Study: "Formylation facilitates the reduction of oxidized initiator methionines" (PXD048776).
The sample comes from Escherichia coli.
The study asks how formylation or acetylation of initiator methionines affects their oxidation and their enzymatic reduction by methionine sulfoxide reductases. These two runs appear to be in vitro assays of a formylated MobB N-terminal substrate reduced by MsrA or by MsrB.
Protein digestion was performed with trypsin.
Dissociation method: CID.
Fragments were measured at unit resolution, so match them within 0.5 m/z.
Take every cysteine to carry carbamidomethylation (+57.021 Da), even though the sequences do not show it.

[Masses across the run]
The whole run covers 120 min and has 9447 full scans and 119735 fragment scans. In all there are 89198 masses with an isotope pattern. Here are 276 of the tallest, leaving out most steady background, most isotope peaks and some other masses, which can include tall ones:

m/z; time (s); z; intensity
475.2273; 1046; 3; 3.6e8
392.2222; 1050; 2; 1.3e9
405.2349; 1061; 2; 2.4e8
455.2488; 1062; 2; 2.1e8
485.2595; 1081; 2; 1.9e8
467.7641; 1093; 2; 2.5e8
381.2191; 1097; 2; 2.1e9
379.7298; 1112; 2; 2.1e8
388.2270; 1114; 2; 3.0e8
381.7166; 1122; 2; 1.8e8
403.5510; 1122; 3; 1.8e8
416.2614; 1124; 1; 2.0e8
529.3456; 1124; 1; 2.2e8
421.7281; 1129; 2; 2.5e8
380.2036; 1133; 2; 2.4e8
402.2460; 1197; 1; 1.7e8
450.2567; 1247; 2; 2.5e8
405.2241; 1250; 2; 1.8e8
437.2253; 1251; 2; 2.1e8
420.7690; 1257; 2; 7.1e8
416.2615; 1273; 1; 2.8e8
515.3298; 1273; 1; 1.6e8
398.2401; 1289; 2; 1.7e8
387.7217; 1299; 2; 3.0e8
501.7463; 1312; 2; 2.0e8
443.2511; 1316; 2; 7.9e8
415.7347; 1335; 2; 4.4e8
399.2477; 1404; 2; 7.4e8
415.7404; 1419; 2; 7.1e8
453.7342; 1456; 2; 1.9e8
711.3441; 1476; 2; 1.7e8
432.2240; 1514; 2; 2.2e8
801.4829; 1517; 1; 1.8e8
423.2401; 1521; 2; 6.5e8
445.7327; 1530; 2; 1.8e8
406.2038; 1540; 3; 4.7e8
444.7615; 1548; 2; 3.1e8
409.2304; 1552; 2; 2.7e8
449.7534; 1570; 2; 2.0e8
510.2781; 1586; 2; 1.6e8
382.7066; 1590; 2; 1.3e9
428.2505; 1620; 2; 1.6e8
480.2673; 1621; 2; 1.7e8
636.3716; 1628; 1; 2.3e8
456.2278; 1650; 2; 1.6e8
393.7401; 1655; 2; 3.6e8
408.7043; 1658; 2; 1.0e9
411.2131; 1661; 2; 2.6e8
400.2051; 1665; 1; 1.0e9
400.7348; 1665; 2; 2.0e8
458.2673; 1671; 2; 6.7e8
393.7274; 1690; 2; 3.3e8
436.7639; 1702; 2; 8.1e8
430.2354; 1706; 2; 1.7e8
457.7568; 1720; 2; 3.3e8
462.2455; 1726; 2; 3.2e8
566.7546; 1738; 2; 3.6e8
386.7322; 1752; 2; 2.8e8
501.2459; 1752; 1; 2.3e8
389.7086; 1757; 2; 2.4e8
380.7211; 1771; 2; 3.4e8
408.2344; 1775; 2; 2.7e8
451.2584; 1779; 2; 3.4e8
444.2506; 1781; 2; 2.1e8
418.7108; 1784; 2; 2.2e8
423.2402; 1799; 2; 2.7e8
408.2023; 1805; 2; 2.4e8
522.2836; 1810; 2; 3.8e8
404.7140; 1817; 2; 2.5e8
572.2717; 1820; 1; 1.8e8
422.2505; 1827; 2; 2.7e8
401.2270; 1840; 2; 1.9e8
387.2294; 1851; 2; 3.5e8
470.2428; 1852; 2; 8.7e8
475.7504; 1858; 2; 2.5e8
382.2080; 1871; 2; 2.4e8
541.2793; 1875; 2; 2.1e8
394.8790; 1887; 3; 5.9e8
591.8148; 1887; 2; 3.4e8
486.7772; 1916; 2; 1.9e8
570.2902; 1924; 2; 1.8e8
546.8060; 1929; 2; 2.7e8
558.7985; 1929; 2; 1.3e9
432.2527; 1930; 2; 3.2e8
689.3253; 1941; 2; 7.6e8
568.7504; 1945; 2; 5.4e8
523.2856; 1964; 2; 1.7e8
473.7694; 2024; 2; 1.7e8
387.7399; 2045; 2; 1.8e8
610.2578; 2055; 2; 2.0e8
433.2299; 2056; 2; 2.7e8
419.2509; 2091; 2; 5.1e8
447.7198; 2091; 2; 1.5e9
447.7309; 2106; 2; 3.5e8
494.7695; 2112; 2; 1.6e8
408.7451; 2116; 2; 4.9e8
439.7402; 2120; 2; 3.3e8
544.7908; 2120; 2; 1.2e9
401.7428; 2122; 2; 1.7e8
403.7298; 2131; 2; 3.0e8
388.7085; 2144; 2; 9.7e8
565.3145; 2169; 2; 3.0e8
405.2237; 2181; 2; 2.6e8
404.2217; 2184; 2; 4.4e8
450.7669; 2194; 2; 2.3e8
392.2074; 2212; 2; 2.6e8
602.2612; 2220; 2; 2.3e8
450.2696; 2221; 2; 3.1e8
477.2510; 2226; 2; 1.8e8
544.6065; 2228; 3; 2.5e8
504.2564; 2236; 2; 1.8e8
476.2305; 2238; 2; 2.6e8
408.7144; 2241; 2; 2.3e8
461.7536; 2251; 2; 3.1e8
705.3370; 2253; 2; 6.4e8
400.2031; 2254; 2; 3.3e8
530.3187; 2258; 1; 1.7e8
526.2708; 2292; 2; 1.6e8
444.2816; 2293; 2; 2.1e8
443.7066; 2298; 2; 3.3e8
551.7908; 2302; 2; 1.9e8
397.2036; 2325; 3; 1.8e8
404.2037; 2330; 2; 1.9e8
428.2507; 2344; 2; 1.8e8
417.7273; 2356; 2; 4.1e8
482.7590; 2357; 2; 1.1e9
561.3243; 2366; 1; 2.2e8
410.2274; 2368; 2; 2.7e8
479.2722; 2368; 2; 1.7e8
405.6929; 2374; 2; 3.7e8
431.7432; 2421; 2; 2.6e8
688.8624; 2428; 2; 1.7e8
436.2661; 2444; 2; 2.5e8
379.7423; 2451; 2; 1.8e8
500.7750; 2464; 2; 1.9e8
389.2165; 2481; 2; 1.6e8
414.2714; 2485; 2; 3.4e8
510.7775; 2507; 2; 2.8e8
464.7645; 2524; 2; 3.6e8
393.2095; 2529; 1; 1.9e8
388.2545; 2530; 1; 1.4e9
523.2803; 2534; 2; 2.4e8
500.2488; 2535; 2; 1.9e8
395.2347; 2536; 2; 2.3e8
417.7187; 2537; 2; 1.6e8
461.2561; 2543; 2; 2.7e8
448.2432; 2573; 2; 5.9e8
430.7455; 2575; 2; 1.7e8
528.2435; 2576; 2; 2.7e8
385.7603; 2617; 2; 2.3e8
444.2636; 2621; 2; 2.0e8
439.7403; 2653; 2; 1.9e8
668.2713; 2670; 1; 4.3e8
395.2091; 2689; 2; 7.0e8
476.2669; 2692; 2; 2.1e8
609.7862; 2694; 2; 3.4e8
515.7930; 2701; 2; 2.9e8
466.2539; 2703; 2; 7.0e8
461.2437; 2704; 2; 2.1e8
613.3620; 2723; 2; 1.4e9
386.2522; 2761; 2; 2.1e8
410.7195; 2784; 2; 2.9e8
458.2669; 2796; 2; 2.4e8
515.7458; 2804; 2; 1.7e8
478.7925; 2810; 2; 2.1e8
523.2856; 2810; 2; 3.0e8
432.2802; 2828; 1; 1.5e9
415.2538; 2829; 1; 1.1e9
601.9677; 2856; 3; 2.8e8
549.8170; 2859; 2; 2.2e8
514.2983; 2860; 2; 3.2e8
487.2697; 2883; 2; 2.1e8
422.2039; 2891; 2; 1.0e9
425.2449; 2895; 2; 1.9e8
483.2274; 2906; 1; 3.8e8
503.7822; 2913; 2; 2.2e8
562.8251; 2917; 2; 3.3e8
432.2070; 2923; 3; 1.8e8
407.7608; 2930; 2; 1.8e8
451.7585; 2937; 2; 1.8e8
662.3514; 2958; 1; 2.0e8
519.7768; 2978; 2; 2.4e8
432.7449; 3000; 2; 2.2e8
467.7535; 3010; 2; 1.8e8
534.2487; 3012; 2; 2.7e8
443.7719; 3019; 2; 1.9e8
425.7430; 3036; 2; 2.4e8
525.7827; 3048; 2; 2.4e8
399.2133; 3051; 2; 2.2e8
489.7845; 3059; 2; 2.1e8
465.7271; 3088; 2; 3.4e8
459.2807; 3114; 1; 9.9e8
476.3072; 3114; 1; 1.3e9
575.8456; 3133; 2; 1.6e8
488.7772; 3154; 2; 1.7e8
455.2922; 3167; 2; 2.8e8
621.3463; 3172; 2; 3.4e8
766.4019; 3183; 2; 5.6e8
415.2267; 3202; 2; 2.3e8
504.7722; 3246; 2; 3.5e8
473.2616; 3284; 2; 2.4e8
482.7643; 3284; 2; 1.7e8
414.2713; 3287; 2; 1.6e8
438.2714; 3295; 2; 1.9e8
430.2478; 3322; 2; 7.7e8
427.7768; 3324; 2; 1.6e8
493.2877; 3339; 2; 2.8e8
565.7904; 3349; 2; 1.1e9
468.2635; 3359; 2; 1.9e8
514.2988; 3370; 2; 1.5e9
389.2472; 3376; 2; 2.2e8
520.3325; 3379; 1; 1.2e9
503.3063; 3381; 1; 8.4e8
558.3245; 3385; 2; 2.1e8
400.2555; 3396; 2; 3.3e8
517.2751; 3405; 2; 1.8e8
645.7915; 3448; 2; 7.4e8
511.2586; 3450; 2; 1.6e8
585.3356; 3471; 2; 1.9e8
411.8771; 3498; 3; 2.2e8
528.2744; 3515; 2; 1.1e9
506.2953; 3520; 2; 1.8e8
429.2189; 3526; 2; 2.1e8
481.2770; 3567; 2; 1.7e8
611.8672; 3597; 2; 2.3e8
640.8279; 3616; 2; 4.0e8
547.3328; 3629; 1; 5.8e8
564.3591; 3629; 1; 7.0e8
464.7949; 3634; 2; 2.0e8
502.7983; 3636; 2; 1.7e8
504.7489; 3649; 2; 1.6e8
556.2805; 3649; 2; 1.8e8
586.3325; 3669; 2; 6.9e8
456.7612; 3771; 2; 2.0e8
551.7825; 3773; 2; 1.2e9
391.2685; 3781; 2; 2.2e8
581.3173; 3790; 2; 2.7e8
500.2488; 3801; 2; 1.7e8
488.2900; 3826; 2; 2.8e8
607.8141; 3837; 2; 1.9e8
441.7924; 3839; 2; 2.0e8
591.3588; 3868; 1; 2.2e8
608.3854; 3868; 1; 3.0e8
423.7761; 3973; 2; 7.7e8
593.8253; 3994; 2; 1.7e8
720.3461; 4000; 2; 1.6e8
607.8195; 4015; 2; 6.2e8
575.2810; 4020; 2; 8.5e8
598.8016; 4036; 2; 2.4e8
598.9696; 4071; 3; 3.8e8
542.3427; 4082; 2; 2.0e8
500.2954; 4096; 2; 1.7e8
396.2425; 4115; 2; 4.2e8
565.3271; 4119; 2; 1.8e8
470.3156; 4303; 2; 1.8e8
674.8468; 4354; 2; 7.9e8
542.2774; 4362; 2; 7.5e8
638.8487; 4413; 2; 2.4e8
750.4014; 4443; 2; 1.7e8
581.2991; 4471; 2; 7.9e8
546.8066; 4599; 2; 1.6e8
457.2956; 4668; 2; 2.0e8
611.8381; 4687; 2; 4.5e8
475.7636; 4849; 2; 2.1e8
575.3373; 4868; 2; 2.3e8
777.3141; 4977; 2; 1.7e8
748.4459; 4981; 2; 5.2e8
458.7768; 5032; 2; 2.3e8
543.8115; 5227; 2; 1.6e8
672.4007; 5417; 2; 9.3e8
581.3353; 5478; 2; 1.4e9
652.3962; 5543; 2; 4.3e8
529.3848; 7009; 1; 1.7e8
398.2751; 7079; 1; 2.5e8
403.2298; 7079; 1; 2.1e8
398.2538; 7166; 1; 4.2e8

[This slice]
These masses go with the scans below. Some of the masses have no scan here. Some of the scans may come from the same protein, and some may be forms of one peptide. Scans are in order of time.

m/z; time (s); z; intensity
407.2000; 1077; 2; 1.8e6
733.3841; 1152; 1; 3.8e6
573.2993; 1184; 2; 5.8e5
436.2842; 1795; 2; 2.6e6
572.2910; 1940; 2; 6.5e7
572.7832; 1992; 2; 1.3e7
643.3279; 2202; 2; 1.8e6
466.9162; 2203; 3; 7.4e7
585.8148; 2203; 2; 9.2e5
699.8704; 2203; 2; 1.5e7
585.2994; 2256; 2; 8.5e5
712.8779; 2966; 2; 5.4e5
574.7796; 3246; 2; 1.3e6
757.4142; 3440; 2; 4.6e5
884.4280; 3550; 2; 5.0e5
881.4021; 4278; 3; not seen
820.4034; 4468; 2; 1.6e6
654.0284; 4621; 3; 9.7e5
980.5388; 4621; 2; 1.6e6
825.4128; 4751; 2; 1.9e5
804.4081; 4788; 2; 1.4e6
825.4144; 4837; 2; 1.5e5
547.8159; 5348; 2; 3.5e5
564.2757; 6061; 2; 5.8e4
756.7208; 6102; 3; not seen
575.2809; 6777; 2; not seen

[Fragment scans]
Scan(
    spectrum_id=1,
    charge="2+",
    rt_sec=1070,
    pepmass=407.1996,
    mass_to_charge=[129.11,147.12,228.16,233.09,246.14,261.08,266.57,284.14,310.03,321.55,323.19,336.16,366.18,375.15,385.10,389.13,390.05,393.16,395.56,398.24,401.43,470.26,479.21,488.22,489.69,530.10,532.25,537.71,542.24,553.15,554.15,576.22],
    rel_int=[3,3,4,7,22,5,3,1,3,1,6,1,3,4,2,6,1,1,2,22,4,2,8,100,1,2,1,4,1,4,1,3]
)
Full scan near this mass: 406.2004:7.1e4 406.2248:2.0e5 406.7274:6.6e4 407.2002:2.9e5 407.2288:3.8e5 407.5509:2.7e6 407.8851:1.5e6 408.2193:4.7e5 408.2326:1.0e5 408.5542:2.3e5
Match: M(+15.99)IGPDHK
P(correct): 95%
Protein: Protein CreA (creA, P0AE93)
Fragment matches: 129.11 = y1-H2O+; 147.12 = y1+; 233.09 = a2+; 261.08 = b2+; 398.24 = p-H2O++; 479.21 = y4-NH3+; 553.15 = y5+; 554.15 = y5+ isotope

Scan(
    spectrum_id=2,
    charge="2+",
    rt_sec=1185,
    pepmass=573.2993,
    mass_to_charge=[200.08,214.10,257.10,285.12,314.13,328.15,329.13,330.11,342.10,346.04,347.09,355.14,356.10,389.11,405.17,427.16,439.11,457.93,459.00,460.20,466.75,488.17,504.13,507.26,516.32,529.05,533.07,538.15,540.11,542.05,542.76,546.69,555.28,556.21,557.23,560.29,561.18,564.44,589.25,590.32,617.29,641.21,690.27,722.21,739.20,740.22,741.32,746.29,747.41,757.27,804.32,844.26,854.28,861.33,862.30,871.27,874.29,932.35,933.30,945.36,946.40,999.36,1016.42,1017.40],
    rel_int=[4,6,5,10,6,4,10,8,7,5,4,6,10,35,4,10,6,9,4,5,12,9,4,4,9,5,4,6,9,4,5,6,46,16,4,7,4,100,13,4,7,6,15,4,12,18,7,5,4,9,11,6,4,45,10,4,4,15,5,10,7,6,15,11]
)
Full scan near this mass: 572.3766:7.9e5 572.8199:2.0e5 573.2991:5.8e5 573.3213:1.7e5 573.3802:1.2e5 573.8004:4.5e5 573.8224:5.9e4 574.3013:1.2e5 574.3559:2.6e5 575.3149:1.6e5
Match: GGVAGNTTVNQK
P(correct): 99%
Protein: Antigen 43 (flu, P39180)
Fragment matches: 214.10 = b3+; 285.12 = b4+; 314.13 = a5+; 342.10 = b5+; 389.11 = y3+; 439.11 = b6-NH3+; 466.75 = y9++; 488.17 = y4+; 516.32 = y10++; 540.11 = b7-NH3+; 564.44 = p-H2O++; 589.25 = y5+; 590.32 = y5+ isotope; 641.21 = b8-NH3+; 690.27 = y6+; 739.20 = b9-H2O+; 740.22 = b9-NH3+; 741.32 = b9-NH3+ isotope; 757.27 = b9+; 804.32 = y7+; 844.26 = y8-NH3+; 854.28 = b10-NH3+; 861.33 = y8+; 862.30 = y8+ isotope; 871.27 = b10+; 932.35 = y9+; 933.30 = y9+ isotope; 999.36 = b11+

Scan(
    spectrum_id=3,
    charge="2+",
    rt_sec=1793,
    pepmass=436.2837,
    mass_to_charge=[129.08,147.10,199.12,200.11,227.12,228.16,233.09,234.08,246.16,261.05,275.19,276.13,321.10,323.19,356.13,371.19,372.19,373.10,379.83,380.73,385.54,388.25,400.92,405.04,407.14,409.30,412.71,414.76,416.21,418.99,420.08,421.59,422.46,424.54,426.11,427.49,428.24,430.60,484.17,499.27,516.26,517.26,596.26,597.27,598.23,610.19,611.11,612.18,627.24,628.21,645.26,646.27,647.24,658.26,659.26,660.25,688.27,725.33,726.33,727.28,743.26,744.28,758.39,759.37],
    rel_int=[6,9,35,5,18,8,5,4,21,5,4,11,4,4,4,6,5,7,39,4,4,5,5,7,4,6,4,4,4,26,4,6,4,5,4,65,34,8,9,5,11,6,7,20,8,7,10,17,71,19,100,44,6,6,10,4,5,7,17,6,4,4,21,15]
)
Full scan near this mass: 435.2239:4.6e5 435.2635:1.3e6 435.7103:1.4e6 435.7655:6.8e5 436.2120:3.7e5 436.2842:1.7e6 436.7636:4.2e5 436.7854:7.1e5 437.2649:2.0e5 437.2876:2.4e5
Match: ILEQLKK
P(correct): 99%
Protein: Uncharacterized sulfatase YdeN (ydeN, P77318)
Fragment matches: 147.10 = y1+; 199.12 = a2+; 227.12 = b2+; 275.19 = y2+; 356.13 = b3+; 379.83 = y6++; 388.25 = y3+; 427.49 = p-H2O++; 428.24 = p-NH3++; 484.17 = b4+; 499.27 = y4-NH3+; 516.26 = y4+; 597.27 = b5+; 598.23 = b5+ isotope; 645.26 = y5+; 646.27 = y5+ isotope; 725.33 = b6+; 758.39 = y6+

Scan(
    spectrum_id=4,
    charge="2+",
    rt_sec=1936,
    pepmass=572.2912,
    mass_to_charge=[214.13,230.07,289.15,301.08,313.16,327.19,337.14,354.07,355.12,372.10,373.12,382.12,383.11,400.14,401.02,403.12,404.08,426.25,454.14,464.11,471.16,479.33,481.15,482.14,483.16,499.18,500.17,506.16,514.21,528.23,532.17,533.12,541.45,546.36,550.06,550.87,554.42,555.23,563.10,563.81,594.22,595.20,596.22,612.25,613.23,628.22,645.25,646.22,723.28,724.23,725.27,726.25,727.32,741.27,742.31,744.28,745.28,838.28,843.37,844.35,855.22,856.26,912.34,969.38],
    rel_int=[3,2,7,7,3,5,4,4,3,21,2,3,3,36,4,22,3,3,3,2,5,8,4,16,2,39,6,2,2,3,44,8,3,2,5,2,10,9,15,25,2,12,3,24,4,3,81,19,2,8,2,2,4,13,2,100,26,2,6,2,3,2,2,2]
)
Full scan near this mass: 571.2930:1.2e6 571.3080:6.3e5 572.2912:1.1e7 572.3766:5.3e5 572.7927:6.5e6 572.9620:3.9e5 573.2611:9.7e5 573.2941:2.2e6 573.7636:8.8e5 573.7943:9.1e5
Match: ADNVVLENGGR
P(correct): 99%
Protein: Antigen 43 (flu, P39180)
Fragment matches: 214.13 = y2-H2O+; 289.15 = y3+; 301.08 = b3+; 372.10 = a4+; 382.12 = b4-H2O+; 400.14 = b4+; 401.02 = b4+ isotope; 403.12 = y4+; 404.08 = y4+ isotope; 471.16 = a5+; 479.33 = y9++; 481.15 = b5-H2O+; 482.14 = b5-NH3+; 483.16 = b5-NH3+ isotope; 499.18 = b5+; 500.17 = b5+ isotope; 514.21 = y5-H2O+; 532.17 = y5+; 533.12 = y5+ isotope; 563.10 = p-H2O++; 594.22 = b6-H2O+; 595.20 = b6-NH3+; 596.22 = b6-NH3+ isotope; 612.25 = b6+; 613.23 = b6+ isotope; 628.22 = y6-NH3+; 645.25 = y6+; 646.22 = y6+ isotope; 723.28 = b7-H2O+; 724.23 = b7-NH3+; 725.27 = b7-NH3+ isotope; 726.25 = y7-H2O+; 727.32 = y7-NH3+; 741.27 = b7+; 742.31 = b7+ isotope; 744.28 = y7+; 745.28 = y7+ isotope; 838.28 = b8-NH3+; 843.37 = y8+; 844.35 = y8+ isotope; 855.22 = b8+; 856.26 = b8+ isotope; 912.34 = b9+; 969.38 = b10+

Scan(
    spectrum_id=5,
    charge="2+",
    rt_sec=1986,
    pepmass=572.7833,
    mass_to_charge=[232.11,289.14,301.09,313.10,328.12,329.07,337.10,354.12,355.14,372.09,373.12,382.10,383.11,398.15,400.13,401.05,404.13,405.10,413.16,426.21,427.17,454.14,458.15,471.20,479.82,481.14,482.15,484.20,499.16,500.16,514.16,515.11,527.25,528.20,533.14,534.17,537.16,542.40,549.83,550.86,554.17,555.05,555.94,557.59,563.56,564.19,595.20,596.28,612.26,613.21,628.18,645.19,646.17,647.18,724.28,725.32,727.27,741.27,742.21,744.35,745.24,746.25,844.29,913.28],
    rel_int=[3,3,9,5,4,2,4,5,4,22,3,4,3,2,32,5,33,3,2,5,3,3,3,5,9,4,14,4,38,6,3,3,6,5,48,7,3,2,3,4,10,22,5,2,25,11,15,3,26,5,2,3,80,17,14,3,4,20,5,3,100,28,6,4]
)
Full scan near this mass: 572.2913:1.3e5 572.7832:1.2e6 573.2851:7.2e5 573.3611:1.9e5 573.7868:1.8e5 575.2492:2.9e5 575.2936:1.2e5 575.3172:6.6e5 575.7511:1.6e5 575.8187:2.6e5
Compared with scan 4, this peptide measures about 0.98 Da heavier. The peaks in common include that scan's b3+, b4+, b5+, b6+, b7+, y3+ and y9++.
Match: ADNVVLEN(+0.98)GGR
P(correct): 98%
Protein: Antigen 43 (flu, P39180)
Fragment matches: 232.11 = y2+; 289.14 = y3+; 301.09 = b3+; 372.09 = a4+; 382.10 = b4-H2O+; 400.13 = b4+; 401.05 = b4+ isotope; 404.13 = y4+; 405.10 = y4+ isotope; 479.82 = y9++; 481.14 = b5-H2O+; 482.15 = b5-NH3+; 499.16 = b5+; 500.16 = b5+ isotope; 515.11 = y5-H2O+; 533.14 = y5+; 534.17 = y5+ isotope; 563.56 = p-H2O++; 595.20 = b6-NH3+; 596.28 = b6-NH3+ isotope; 612.26 = b6+; 613.21 = b6+ isotope; 628.18 = y6-H2O+; 646.17 = y6+; 647.18 = y6+ isotope; 724.28 = b7-NH3+; 725.32 = b7-NH3+ isotope; 727.27 = y7-H2O+; 741.27 = b7+; 742.21 = b7+ isotope; 745.24 = y7+; 746.25 = y7+ isotope; 844.29 = y8+; 913.28 = b9+

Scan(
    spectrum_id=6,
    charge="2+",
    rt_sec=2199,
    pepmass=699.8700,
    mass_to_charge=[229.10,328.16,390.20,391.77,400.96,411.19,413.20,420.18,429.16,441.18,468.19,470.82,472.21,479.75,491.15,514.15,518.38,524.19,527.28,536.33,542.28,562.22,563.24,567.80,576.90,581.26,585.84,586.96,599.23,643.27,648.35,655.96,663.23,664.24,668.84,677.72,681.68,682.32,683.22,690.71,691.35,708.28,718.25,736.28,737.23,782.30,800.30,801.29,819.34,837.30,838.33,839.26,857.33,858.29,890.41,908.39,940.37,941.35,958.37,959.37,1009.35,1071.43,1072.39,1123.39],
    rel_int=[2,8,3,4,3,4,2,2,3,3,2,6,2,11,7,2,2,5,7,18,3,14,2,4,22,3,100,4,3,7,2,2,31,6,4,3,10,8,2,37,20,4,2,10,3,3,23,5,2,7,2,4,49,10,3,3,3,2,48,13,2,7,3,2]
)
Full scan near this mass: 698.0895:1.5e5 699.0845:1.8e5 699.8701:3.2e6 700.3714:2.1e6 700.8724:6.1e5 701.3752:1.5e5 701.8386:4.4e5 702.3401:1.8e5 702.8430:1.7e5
Match: LDVLTGHTATNTR
P(correct): 99%
Protein: Antigen 43 (flu, P39180)
Fragment matches: 328.16 = b3+; 390.20 = y3+; 413.20 = a4+; 429.16 = y8++; 441.18 = b4+; 479.75 = y9++; 491.15 = y4+; 524.19 = b5-H2O+; 536.33 = y10++; 542.28 = b5+; 562.22 = y5+; 563.24 = y5+ isotope; 576.90 = y11-H2O++; 581.26 = b6-H2O+; 585.84 = y11++; 599.23 = b6+; 643.27 = y12++; 663.23 = y6+; 664.24 = y6+ isotope; 690.71 = p-H2O++; 708.28 = a7+; 718.25 = b7-H2O+; 736.28 = b7+; 737.23 = b7+ isotope; 782.30 = y7-H2O+; 800.30 = y7+; 801.29 = y7+ isotope; 819.34 = b8-H2O+; 837.30 = b8+; 838.33 = b8+ isotope; 839.26 = y8-H2O+; 857.33 = y8+; 858.29 = y8+ isotope; 890.41 = b9-H2O+; 908.39 = b9+; 940.37 = y9-H2O+; 958.37 = y9+; 959.37 = y9+ isotope; 1071.43 = y10+; 1072.39 = y10+ isotope

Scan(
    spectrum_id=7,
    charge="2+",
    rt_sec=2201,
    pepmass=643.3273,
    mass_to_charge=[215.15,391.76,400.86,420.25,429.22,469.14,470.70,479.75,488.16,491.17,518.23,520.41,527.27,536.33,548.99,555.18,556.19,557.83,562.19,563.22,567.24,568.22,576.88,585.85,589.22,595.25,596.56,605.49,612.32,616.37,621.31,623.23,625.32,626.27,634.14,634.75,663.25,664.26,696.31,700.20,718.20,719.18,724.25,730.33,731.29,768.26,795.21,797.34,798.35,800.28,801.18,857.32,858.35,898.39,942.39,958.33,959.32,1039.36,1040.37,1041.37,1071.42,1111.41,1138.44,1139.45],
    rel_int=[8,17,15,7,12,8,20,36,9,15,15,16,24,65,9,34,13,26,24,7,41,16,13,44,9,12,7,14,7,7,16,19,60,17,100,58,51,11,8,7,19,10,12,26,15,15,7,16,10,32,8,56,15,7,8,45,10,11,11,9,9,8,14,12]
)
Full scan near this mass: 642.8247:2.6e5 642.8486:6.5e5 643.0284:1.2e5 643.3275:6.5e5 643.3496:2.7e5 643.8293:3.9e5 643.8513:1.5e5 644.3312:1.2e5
Against scan 6, the neutral mass is about 113.09 Da lighter. The two peak together, so the shorter may have broken off the longer in the ion source. The peaks in common include scan 6's y6+, y7+, y8+, y9+, y9++, y10+, y10++ and y11++. Shifted by that mass: scan 6's b3+ to 215.15 (b2+ here), b7+ to 623.23 (b6+ here), b8+ to 724.25 (b7+ here), b9+ to 795.21 (b8+ here).
Match: DVLTGHTATNTR
P(correct): 99%
Protein: Antigen 43 (flu, P39180)
Fragment matches: 215.15 = b2+; 400.86 = y7++; 420.25 = y8-H2O++; 429.22 = b4+ or y8++; 479.75 = y9++; 491.17 = y4+; 536.33 = y10++; 562.19 = y5+; 563.22 = y5+ isotope; 585.85 = y11++; 595.25 = a6+; 623.23 = b6+; 634.14 = p-H2O++; 663.25 = y6+; 664.26 = y6+ isotope; 696.31 = a7+; 724.25 = b7+; 795.21 = b8+; 800.28 = y7+; 801.18 = y7+ isotope; 857.32 = y8+; 858.35 = y8+ isotope; 958.33 = y9+; 959.32 = y9+ isotope; 1071.42 = y10+; 1111.41 = b11+

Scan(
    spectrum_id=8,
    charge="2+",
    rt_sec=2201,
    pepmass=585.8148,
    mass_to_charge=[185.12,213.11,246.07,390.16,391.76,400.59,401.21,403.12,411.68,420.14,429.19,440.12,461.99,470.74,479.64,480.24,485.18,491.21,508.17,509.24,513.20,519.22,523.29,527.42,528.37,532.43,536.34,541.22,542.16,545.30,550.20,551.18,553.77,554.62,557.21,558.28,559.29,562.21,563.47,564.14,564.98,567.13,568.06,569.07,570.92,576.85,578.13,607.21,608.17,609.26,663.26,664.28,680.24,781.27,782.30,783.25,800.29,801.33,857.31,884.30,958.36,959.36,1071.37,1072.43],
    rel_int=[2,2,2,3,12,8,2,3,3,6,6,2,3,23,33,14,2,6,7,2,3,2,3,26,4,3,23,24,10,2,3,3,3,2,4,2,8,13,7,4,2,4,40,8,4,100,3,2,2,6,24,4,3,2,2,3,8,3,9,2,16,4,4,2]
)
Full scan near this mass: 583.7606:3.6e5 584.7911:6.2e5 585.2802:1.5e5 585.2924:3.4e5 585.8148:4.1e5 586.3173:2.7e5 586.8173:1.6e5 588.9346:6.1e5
Against scan 7, the neutral mass is about 115.03 Da lighter. The two peak together, so the shorter may have broken off the longer in the ion source. Recurring here: scan 7's y6+, y7+, y7++, y8+, y9+, y9++, y10+ and y10++. Shifted by that mass: that scan's b6+ to 508.17 (b5+ here), b7+ to 609.26 (b6+ here), b8+ to 680.24 (b7+ here).
Match: VLTGHTATNTR
P(correct): 99%
Protein: Antigen 43 (flu, P39180)
Fragment matches: 185.12 = a2+; 213.11 = b2+; 390.16 = y3+; 400.59 = y7++; 429.19 = y8++; 470.74 = y9-H2O++; 479.64 = y9++; 491.21 = y4+; 508.17 = b5+; 509.24 = b5+ isotope; 527.42 = y10-H2O++; 536.34 = y10++; 562.21 = y5+; 576.85 = p-H2O++; 609.26 = b6+; 663.26 = y6+; 664.28 = y6+ isotope; 680.24 = b7+; 781.27 = b8+; 783.25 = y7-NH3+; 800.29 = y7+; 801.33 = y7+ isotope; 857.31 = y8+; 958.36 = y9+; 959.36 = y9+ isotope; 1071.37 = y10+; 1072.43 = y10+ isotope

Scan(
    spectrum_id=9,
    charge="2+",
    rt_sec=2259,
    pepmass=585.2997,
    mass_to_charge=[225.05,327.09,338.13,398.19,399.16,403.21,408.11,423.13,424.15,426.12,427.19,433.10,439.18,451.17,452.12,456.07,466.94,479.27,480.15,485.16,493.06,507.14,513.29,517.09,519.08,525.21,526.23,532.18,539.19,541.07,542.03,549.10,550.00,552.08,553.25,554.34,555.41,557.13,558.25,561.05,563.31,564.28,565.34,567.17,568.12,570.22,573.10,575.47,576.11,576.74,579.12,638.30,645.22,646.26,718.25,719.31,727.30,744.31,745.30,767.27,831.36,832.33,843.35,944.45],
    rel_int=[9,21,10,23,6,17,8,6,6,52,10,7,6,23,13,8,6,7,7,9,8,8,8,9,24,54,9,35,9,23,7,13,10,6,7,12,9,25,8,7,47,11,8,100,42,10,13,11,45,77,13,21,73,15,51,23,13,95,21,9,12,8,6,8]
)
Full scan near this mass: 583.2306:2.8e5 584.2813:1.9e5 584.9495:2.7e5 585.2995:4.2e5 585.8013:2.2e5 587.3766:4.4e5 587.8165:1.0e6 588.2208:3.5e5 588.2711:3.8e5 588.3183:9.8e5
Against scan 4, this peptide measures about 26.02 Da heavier. The peaks in common include scan 4's y4+, y5+, y6+, y7+, y8+ and y9++. Shifted by that mass: scan 4's b3+ to 327.09, b4+ to 426.12, b5+ to 525.21, b6+ to 638.30, b7+ to 767.27.
Match: (+26.02)-ADNVVLENGGR
P(correct): 80%
Protein: Antigen 43 (flu, P39180), if the peptide is right
Fragment matches: 327.09 = b3+; 398.19 = a4+; 403.21 = y4+; 408.11 = b4-H2O+; 426.12 = b4+; 427.19 = b4+ isotope; 479.27 = y9++; 507.14 = b5-H2O+; 525.21 = b5+; 526.23 = b5+ isotope; 532.18 = y5+; 576.11 = p-H2O++; 638.30 = b6+; 645.22 = y6+; 646.26 = y6+ isotope; 727.30 = y7-NH3+; 744.31 = y7+; 745.30 = y7+ isotope; 767.27 = b7+; 843.35 = y8+

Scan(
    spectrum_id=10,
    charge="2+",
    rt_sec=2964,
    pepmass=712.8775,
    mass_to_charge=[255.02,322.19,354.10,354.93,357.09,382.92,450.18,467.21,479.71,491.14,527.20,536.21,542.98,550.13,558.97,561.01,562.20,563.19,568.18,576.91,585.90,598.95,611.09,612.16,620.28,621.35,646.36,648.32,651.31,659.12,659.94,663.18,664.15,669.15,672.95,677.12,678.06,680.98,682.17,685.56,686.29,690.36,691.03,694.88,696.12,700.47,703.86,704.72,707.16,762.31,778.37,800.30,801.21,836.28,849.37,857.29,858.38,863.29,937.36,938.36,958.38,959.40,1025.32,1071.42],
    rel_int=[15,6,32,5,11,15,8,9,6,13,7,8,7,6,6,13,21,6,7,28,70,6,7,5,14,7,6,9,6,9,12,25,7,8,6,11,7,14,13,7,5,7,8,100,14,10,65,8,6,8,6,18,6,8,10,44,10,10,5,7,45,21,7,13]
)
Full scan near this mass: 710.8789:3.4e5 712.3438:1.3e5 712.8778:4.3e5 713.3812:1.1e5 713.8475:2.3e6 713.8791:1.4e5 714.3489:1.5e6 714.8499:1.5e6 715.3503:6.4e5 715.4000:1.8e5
Compared with scan 6, this peptide measures about 26.02 Da heavier. The peaks in common include scan 6's y6+, y7+, y8+, y9+, y9++, y10+, y10++ and y11++. Shifted by that mass: that scan's b3+ to 354.10, b4+ to 467.21, b5+ to 568.18, b7+ to 762.31, b8+ to 863.29.
Match: (+26.02)-LDVLTGHTATNTR
P(correct): 75%
Protein: Antigen 43 (flu, P39180), if the peptide is right
Fragment matches: 255.02 = b2+; 354.10 = b3+; 354.93 = b3+ isotope; 450.18 = b4-NH3+; 467.21 = b4+; 479.71 = y9++; 491.14 = y4+; 536.21 = y10++; 550.13 = b5-H2O+; 562.20 = y5+; 563.19 = y5+ isotope; 568.18 = b5+; 585.90 = y11++; 663.18 = y6+; 664.15 = y6+ isotope; 703.86 = p-H2O++; 762.31 = b7+; 800.30 = y7+; 801.21 = y7+ isotope; 857.29 = y8+; 858.38 = y8+ isotope; 863.29 = b8+; 958.38 = y9+; 959.40 = y9+ isotope; 1071.42 = y10+

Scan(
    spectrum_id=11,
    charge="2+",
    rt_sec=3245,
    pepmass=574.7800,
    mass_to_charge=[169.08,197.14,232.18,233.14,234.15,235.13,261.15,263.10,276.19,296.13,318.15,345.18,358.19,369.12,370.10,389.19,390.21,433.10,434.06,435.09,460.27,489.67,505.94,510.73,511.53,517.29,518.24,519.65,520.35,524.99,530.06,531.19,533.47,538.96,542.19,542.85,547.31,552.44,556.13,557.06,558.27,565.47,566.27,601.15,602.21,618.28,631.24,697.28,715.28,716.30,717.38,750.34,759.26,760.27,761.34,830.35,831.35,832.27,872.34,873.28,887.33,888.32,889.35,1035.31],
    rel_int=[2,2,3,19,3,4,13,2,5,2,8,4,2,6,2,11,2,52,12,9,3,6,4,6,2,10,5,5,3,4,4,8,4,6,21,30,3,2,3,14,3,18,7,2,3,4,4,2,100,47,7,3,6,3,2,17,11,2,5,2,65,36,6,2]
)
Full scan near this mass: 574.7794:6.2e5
Match: IGM(+15.99)DNAWLGR
P(correct): 98%
Protein: Lipopolysaccharide core biosynthesis protein WaaS (waaS, P27126)
Fragment matches: 232.18 = y2+; 318.15 = b3+; 345.18 = y3+; 433.10 = b4+; 434.06 = b4+ isotope; 489.67 = y8++; 530.06 = b5-NH3+; 531.19 = y4+; 547.31 = b5+; 565.47 = p-H2O++; 601.15 = b6-NH3+; 602.21 = y5+; 618.28 = b6+; 716.30 = y6+; 717.38 = y6+ isotope; 831.35 = y7+; 832.27 = y7+ isotope; 1035.31 = y9+

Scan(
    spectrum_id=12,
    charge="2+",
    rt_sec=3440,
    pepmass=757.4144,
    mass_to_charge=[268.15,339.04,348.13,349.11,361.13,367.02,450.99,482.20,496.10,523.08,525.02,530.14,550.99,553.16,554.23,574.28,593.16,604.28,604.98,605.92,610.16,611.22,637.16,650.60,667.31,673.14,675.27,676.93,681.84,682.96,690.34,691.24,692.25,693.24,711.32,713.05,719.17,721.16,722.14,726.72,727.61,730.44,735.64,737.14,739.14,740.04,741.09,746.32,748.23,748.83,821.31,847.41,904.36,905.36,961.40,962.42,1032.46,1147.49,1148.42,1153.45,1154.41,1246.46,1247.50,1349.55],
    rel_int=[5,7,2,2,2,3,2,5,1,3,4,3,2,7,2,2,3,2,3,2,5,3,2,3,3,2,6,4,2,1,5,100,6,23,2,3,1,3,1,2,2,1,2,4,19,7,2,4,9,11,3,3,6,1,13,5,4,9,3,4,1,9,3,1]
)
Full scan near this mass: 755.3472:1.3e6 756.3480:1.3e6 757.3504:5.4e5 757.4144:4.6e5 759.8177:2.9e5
Match: (+26.02)-LQVDAGGTATNVTLK
P(correct): 85%
Protein: Antigen 43 (flu, P39180)
Fragment matches: 268.15 = b2+; 339.04 = a3+; 349.11 = b3-H2O+; 361.13 = y3+; 367.02 = b3+; 482.20 = b4+; 553.16 = b5+; 554.23 = b5+ isotope; 574.28 = y5+; 593.16 = b6-NH3+; 610.16 = b6+; 667.31 = b7+; 675.27 = y6+; 746.32 = y7+; 748.23 = p-H2O++; 821.31 = b9-H2O+; 847.41 = y8+; 904.36 = y9+; 905.36 = y9+ isotope; 961.40 = y10+; 962.42 = y10+ isotope; 1032.46 = y11+; 1147.49 = y12+; 1148.42 = y12+ isotope; 1153.45 = b12+; 1154.41 = b12+ isotope; 1246.46 = y13+; 1247.50 = y13+ isotope; 1349.55 = b14-H2O+

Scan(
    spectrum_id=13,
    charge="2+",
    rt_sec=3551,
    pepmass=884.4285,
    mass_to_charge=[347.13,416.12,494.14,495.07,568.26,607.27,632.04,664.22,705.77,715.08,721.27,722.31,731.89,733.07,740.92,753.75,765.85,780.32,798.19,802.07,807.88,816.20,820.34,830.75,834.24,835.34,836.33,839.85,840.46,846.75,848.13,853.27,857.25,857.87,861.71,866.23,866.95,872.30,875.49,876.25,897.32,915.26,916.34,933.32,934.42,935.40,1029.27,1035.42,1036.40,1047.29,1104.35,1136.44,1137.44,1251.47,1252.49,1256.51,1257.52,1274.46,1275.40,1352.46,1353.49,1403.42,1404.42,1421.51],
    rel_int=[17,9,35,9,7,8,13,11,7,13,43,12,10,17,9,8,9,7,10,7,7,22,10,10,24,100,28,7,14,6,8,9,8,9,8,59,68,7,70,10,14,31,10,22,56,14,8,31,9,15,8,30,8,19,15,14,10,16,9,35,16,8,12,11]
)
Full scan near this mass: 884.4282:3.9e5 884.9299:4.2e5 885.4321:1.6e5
Match: AGDTATDTTVNGGLFTAR
P(correct): 99%
Protein: Antigen 43 (flu, P39180)
Fragment matches: 347.13 = y3+; 416.12 = b5+; 494.14 = y4+; 495.07 = y4+ isotope; 607.27 = y5+; 632.04 = b7+; 664.22 = y6+; 715.08 = b8-H2O+; 721.27 = y7+; 722.31 = y7+ isotope; 733.07 = b8+; 753.75 = y15-H2O++; 816.20 = b9-H2O+; 820.34 = y16++; 834.24 = b9+; 835.34 = y8+; 836.33 = y8+ isotope; 839.85 = y17-H2O++; 875.49 = p-H2O++; 915.26 = b10-H2O+; 933.32 = b10+; 934.42 = y9+; 935.40 = y9+ isotope; 1029.27 = b11-H2O+; 1035.42 = y10+; 1036.40 = y10+ isotope; 1047.29 = b11+; 1104.35 = b12+; 1136.44 = y11+; 1137.44 = y11+ isotope; 1251.47 = y12+; 1252.49 = y12+ isotope; 1256.51 = b14-H2O+; 1257.52 = b14-H2O+ isotope; 1274.46 = b14+; 1275.40 = b14+ isotope; 1352.46 = y13+; 1353.49 = y13+ isotope; 1404.42 = b15-NH3+; 1421.51 = b15+

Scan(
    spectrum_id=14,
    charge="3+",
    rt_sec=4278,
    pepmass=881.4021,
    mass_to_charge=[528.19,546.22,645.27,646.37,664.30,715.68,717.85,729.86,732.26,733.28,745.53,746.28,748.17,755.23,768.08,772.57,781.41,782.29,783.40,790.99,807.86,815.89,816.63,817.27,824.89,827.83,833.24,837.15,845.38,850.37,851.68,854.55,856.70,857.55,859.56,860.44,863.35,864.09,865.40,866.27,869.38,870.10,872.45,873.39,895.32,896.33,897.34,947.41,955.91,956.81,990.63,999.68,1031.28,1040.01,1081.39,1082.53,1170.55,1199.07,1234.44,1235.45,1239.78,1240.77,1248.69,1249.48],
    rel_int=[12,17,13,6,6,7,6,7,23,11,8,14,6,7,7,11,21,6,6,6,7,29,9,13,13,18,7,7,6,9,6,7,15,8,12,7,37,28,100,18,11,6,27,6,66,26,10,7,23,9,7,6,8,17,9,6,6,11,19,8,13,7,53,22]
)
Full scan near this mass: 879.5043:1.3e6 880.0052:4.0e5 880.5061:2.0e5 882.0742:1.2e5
Match: QFNTGSQTADNYYASVYSVDQGVK
P(correct): 90%
Protein: Uncharacterized sulfatase YdeN (ydeN, P77318)
Fragment matches: 528.19 = y5-H2O+; 546.22 = y5+; 645.27 = y6+; 646.37 = y6+ isotope; 664.30 = b12++; 732.26 = y7+; 733.28 = y7+ isotope; 746.28 = b7-NH3+ or b13++; 781.41 = b14++; 815.89 = b15-H2O++; 824.89 = b15++; 865.40 = b16-H2O++; 895.32 = y8+; 896.33 = y8+ isotope; 955.91 = b17++; 1040.01 = b19-H2O++; 1081.39 = y10+; 1082.53 = y10+ isotope; 1170.55 = b21++; 1199.07 = b22++; 1248.69 = b23++

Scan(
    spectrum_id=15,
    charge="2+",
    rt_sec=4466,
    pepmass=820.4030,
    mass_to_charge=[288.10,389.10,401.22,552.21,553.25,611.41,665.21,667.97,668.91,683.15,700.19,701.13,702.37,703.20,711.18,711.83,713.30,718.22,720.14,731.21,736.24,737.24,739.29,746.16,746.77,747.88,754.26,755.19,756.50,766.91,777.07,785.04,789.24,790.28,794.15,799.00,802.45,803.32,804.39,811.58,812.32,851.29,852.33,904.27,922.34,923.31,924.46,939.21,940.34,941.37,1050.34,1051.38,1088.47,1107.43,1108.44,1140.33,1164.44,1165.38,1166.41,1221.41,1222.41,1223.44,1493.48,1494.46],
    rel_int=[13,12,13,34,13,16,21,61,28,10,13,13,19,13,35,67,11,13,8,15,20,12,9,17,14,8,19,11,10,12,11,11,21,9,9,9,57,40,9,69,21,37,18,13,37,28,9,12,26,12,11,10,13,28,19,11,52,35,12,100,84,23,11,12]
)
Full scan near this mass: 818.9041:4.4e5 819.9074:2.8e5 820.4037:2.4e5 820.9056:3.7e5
Match: AFSIGGGQADALM(+31.99)LEK
P(correct): 90%
Protein: Antigen 43 (flu, P39180)
Fragment matches: 288.10 = b3-H2O+; 389.10 = y3+; 552.21 = y4+; 553.25 = y4+ isotope; 611.41 = y12++; 665.21 = y5+; 667.97 = y13++; 700.19 = b8-H2O+; 711.83 = y14++; 718.22 = b8+; 736.24 = y6+; 737.24 = y6+ isotope; 785.04 = y15++; 789.24 = b9+; 790.28 = b9+ isotope; 811.58 = p-H2O++; 851.29 = y7+; 852.33 = y7+ isotope; 904.27 = b10+; 922.34 = y8+; 923.31 = y8+ isotope; 1050.34 = y9+; 1088.47 = b12+; 1107.43 = y10+; 1108.44 = y10+ isotope; 1164.44 = y11+; 1165.38 = y11+ isotope; 1221.41 = y12+; 1222.41 = y12+ isotope; 1493.48 = b15+; 1494.46 = b15+ isotope

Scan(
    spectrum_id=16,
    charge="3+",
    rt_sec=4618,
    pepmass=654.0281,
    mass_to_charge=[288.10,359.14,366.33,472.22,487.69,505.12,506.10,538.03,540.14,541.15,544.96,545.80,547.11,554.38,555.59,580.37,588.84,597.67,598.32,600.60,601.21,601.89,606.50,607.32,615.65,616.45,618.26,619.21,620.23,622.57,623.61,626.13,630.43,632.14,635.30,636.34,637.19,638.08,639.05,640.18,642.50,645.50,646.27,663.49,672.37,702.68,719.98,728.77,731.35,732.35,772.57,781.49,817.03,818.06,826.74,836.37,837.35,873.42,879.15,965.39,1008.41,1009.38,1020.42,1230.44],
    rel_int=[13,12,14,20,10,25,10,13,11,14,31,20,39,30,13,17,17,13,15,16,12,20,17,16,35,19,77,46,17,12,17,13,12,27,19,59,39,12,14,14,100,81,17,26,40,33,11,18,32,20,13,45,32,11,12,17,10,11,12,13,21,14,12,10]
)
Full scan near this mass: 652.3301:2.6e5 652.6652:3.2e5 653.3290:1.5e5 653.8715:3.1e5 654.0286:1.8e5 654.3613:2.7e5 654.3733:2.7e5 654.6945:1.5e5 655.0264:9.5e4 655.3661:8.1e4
Match: GGTLAGTTTLNNGAILTLSGK
P(correct): 90%
Protein: Antigen 43 (flu, P39180)
Fragment matches: 366.33 = y7++; 487.69 = y10++; 505.12 = y5+; 506.10 = y5+ isotope; 540.14 = b7-H2O+; 601.21 = y12++ or y6-NH3+; 615.65 = b14++; 618.26 = y6+; 728.77 = b16++; 731.35 = y7+; 732.35 = y7+ isotope; 873.42 = b10+; 879.15 = b19++

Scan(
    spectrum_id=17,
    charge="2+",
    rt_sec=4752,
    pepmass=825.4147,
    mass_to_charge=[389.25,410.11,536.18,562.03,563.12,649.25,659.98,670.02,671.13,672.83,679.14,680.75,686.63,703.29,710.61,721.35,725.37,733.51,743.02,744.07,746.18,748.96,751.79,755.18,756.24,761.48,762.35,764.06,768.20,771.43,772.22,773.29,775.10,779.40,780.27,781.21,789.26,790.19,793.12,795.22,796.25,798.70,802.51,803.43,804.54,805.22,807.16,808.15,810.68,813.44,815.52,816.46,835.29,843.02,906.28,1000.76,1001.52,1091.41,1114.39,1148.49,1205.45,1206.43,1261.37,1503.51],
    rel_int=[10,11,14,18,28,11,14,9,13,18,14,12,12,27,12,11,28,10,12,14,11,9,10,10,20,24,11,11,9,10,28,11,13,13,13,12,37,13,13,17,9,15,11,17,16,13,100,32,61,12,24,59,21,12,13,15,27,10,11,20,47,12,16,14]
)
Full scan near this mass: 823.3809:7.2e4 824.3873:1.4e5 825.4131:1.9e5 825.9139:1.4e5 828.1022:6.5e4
Match: (+26.02)-AFSIGGGQADALM(+15.99)LEK
P(correct): 80%
Protein: Antigen 43 (flu, P39180), if the peptide is right
Fragment matches: 389.25 = y3+; 536.18 = y4+; 649.25 = y5+; 659.98 = y13++; 703.29 = y6-NH3+ or y14++; 815.52 = b9+; 816.46 = p-H2O++; 835.29 = y7+; 906.28 = y8+; 1001.52 = b11+; 1091.41 = y10+; 1114.39 = b12+; 1148.49 = y11+; 1205.45 = y12+; 1206.43 = y12+ isotope; 1261.37 = b13+; 1503.51 = b15+

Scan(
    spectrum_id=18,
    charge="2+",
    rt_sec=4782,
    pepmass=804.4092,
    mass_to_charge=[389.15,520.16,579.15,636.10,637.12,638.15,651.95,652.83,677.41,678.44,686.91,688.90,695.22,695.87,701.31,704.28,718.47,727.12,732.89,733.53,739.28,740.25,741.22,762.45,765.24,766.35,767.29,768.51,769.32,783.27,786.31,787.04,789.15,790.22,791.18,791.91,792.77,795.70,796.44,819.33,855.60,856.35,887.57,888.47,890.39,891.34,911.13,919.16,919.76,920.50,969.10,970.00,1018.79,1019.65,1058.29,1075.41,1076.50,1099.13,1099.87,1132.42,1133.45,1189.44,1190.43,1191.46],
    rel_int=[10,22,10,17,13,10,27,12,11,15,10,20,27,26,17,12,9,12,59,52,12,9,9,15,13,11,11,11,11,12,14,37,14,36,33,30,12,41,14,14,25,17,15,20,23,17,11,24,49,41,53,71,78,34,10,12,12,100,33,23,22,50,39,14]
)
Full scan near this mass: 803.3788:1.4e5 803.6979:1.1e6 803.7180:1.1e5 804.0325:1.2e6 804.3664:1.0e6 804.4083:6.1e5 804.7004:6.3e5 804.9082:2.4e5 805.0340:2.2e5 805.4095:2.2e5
Against scan 15, the neutral mass is about 31.99 Da lighter. Recurring here: scan 15's y3+. Shifted by that mass: scan 15's y4+ to 520.16, y6+ to 704.28, y7+ to 819.33, y8+ to 890.39, y10+ to 1075.41.
Match: AFSIGGGQADALMLEK
P(correct): 99%
Protein: Antigen 43 (flu, P39180)
Fragment matches: 389.15 = y3+; 520.16 = y4+; 651.95 = y13++; 695.22 = y14++; 701.31 = b8-NH3+; 704.28 = y6+; 819.33 = y7+; 890.39 = y8+; 1075.41 = y10+; 1132.42 = y11+; 1189.44 = y12+; 1190.43 = y12+ isotope

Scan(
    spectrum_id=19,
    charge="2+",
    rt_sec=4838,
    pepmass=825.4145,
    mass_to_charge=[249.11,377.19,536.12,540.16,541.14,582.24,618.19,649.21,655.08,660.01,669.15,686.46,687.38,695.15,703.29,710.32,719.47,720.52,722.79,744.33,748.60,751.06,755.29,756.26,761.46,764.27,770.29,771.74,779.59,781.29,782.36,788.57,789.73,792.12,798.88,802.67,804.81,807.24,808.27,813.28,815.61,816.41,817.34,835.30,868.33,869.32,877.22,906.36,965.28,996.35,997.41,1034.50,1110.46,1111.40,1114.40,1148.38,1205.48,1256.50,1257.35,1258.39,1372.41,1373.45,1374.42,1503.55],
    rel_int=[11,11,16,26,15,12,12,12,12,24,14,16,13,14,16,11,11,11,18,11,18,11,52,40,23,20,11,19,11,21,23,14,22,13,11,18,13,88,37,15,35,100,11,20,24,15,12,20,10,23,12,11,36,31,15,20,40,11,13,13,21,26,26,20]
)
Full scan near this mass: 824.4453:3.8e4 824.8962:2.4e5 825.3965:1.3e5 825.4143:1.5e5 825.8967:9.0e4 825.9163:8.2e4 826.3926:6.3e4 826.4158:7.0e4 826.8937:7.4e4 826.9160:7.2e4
Match: (+26.02)-AFSIGGGQADALM(+15.99)LEK
P(correct): 80%
Protein: Antigen 43 (flu, P39180), if the peptide is right
Fragment matches: 536.12 = y4+; 649.21 = y5+; 660.01 = y13++; 703.29 = y6-NH3+ or y14++; 720.52 = y6+; 744.33 = b8+; 816.41 = p-H2O++; 835.30 = y7+; 906.36 = y8+; 1034.50 = y9+; 1114.40 = b12+; 1148.38 = y11+; 1205.48 = y12+; 1374.42 = b14+; 1503.55 = b15+

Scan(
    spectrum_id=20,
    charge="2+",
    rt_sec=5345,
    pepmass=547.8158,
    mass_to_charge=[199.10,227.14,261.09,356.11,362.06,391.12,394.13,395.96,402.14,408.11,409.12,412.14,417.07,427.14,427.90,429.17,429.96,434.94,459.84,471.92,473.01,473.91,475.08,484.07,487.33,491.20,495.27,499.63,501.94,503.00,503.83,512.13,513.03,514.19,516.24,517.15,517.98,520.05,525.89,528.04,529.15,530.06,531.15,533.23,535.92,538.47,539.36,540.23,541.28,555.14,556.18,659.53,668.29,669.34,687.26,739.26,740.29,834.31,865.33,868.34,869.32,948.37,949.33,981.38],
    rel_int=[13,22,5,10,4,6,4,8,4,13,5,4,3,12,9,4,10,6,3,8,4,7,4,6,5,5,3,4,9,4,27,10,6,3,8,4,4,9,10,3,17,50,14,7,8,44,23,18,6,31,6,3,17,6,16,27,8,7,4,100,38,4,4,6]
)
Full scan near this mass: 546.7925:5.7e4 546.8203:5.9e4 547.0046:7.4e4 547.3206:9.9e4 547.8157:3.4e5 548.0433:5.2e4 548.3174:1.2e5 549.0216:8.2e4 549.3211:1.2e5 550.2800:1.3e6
Match: ILEALFFNK
P(correct): 99%
Protein: Lipopolysaccharide core biosynthesis protein WaaS (waaS, P27126)
Fragment matches: 199.10 = a2+; 227.14 = b2+; 261.09 = y2+; 356.11 = b3+; 391.12 = y3-NH3+; 408.11 = y3+; 427.14 = b4+; 491.20 = y8++; 538.47 = p-H2O++; 555.14 = y4+; 556.18 = y4+ isotope; 668.29 = y5+; 687.26 = b6+; 739.26 = y6+; 740.29 = y6+ isotope; 834.31 = b7+; 868.34 = y7+; 869.32 = y7+ isotope; 948.37 = b8+; 981.38 = y8+

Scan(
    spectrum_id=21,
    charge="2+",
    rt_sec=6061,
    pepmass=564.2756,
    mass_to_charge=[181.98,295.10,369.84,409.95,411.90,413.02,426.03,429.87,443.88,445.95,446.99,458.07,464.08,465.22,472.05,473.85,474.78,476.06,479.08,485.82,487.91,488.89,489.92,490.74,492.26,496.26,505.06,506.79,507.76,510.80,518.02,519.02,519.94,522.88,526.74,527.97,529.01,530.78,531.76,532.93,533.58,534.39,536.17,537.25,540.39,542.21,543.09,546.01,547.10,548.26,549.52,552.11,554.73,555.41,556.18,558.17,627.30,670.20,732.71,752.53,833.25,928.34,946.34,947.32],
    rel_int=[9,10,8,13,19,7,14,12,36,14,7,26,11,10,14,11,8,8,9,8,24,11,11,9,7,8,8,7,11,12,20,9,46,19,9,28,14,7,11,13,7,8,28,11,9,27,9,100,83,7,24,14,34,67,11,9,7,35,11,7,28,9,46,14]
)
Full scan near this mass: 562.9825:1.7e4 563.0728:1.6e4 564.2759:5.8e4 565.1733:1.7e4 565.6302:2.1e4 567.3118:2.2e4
Match: TLDQPFMLY
P(correct): 98%
Protein: Uncharacterized sulfatase YdeN (ydeN, P77318)
Fragment matches: 181.98 = y1+; 295.10 = y2+; 426.03 = y3+; 458.07 = b4+; 555.41 = p-H2O++; 670.20 = y5+; 833.25 = b7+; 928.34 = b8-H2O+; 946.34 = b8+; 947.32 = b8+ isotope

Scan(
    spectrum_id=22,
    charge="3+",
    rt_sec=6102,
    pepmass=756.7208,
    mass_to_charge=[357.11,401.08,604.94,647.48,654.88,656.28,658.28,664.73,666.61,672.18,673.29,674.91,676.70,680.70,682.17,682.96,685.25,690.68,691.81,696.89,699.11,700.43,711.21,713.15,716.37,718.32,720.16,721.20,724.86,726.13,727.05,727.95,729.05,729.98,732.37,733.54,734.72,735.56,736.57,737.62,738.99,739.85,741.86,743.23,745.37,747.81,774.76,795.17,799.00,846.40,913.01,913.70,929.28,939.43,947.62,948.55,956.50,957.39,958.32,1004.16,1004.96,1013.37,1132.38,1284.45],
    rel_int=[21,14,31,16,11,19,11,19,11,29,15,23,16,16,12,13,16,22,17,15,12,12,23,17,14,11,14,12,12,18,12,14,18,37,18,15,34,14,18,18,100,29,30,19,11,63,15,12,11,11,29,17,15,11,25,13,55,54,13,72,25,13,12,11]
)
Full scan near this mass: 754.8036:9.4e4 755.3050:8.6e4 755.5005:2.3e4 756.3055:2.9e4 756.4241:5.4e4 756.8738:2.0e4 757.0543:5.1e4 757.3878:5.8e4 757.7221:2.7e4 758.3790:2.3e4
Match: LISAM(+15.99)DFYPTALDAADISIPK
P(correct): 90%
Protein: Uncharacterized sulfatase YdeN (ydeN, P77318)
Fragment matches: 357.11 = y3+; 604.94 = b11-H2O++; 656.28 = y13++; 672.18 = y6+; 673.29 = y6+ isotope; 727.95 = b13++; 743.23 = y7+; 799.00 = b15++; 913.01 = b17++; 929.28 = y9+; 956.50 = b18++; 1004.16 = b19-H2O++

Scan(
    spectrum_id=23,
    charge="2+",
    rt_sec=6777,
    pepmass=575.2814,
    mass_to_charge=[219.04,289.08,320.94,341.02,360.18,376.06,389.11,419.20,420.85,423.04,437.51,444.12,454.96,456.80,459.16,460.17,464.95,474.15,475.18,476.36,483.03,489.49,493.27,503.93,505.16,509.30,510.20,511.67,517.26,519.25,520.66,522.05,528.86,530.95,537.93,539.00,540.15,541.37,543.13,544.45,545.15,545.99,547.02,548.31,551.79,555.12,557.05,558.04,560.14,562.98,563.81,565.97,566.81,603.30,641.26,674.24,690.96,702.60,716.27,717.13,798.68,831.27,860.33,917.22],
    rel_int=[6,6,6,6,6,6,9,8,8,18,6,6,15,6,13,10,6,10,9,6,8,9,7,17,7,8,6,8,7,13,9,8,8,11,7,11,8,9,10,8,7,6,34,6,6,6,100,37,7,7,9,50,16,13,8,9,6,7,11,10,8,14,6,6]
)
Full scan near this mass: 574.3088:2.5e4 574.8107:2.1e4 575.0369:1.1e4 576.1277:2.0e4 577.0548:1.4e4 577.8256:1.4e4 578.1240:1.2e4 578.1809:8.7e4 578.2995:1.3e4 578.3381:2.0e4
Match: IGM(+15.99)DNAWLGR picked at isotope +1
P(correct): 80%
Runners-up: GNFDLEGLER (prob. 5%)
Protein: Lipopolysaccharide core biosynthesis protein WaaS (waaS, P27126), if the peptide is right
Fragment matches for the leading candidate: 530.95 = y4+; 547.02 = b5+; 565.97 = p-H2O++; 716.27 = y6+; 831.27 = y7+; 917.22 = b8+

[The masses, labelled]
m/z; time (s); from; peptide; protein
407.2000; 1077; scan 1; M(+15.99)IGPDHK; creA
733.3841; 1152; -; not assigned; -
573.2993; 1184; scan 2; GGVAGNTTVNQK; flu
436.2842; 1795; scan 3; ILEQLKK; ydeN
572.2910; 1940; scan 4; ADNVVLENGGR; flu
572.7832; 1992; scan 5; ADNVVLEN(+0.98)GGR; flu
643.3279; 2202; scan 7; DVLTGHTATNTR; flu
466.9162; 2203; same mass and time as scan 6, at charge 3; LDVLTGHTATNTR; flu
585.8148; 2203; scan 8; VLTGHTATNTR; flu
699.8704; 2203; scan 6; LDVLTGHTATNTR; flu
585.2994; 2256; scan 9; (+26.02)-ADNVVLENGGR (uncertain); flu, if the peptide is right
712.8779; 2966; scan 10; (+26.02)-LDVLTGHTATNTR (uncertain); flu, if the peptide is right
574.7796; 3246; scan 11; IGM(+15.99)DNAWLGR; waaS
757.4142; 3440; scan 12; (+26.02)-LQVDAGGTATNVTLK; flu
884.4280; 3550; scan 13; AGDTATDTTVNGGLFTAR; flu
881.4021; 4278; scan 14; QFNTGSQTADNYYASVYSVDQGVK; ydeN
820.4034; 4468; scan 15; AFSIGGGQADALM(+31.99)LEK; flu
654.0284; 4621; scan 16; GGTLAGTTTLNNGAILTLSGK; flu
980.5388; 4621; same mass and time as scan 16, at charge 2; GGTLAGTTTLNNGAILTLSGK; flu
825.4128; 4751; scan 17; (+26.02)-AFSIGGGQADALM(+15.99)LEK (uncertain); flu, if the peptide is right
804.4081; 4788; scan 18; AFSIGGGQADALMLEK; flu
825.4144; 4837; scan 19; (+26.02)-AFSIGGGQADALM(+15.99)LEK (uncertain); flu, if the peptide is right
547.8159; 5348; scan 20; ILEALFFNK; waaS
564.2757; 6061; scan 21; TLDQPFMLY; ydeN
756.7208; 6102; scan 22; LISAM(+15.99)DFYPTALDAADISIPK; ydeN
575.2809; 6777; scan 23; IGM(+15.99)DNAWLGR picked at isotope +1 (uncertain); waaS, if the peptide is right

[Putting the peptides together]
- Scans 2, 4, 5, 6, 7, 8, 12, 13, 15, 16 and 18: 9 peptides of Antigen 43 (flu, P39180). These scans cover residues 281-292, 295-309, 338-361, 404-419 and 427-465 of its 1039 residues. Scans 9, 10, 17 and 19 may belong here too.
- Scans 3, 14, 21 and 22: 4 peptides of Uncharacterized sulfatase YdeN (ydeN, P77318). These scans cover residues 271-279, 300-323, 325-331 and 392-412 of its 560 residues.
- Scans 11 and 20: 2 peptides of Lipopolysaccharide core biosynthesis protein WaaS (waaS, P27126). These scans cover residues 45-54 and 237-245 of its 311 residues. Scan 23 may belong here too.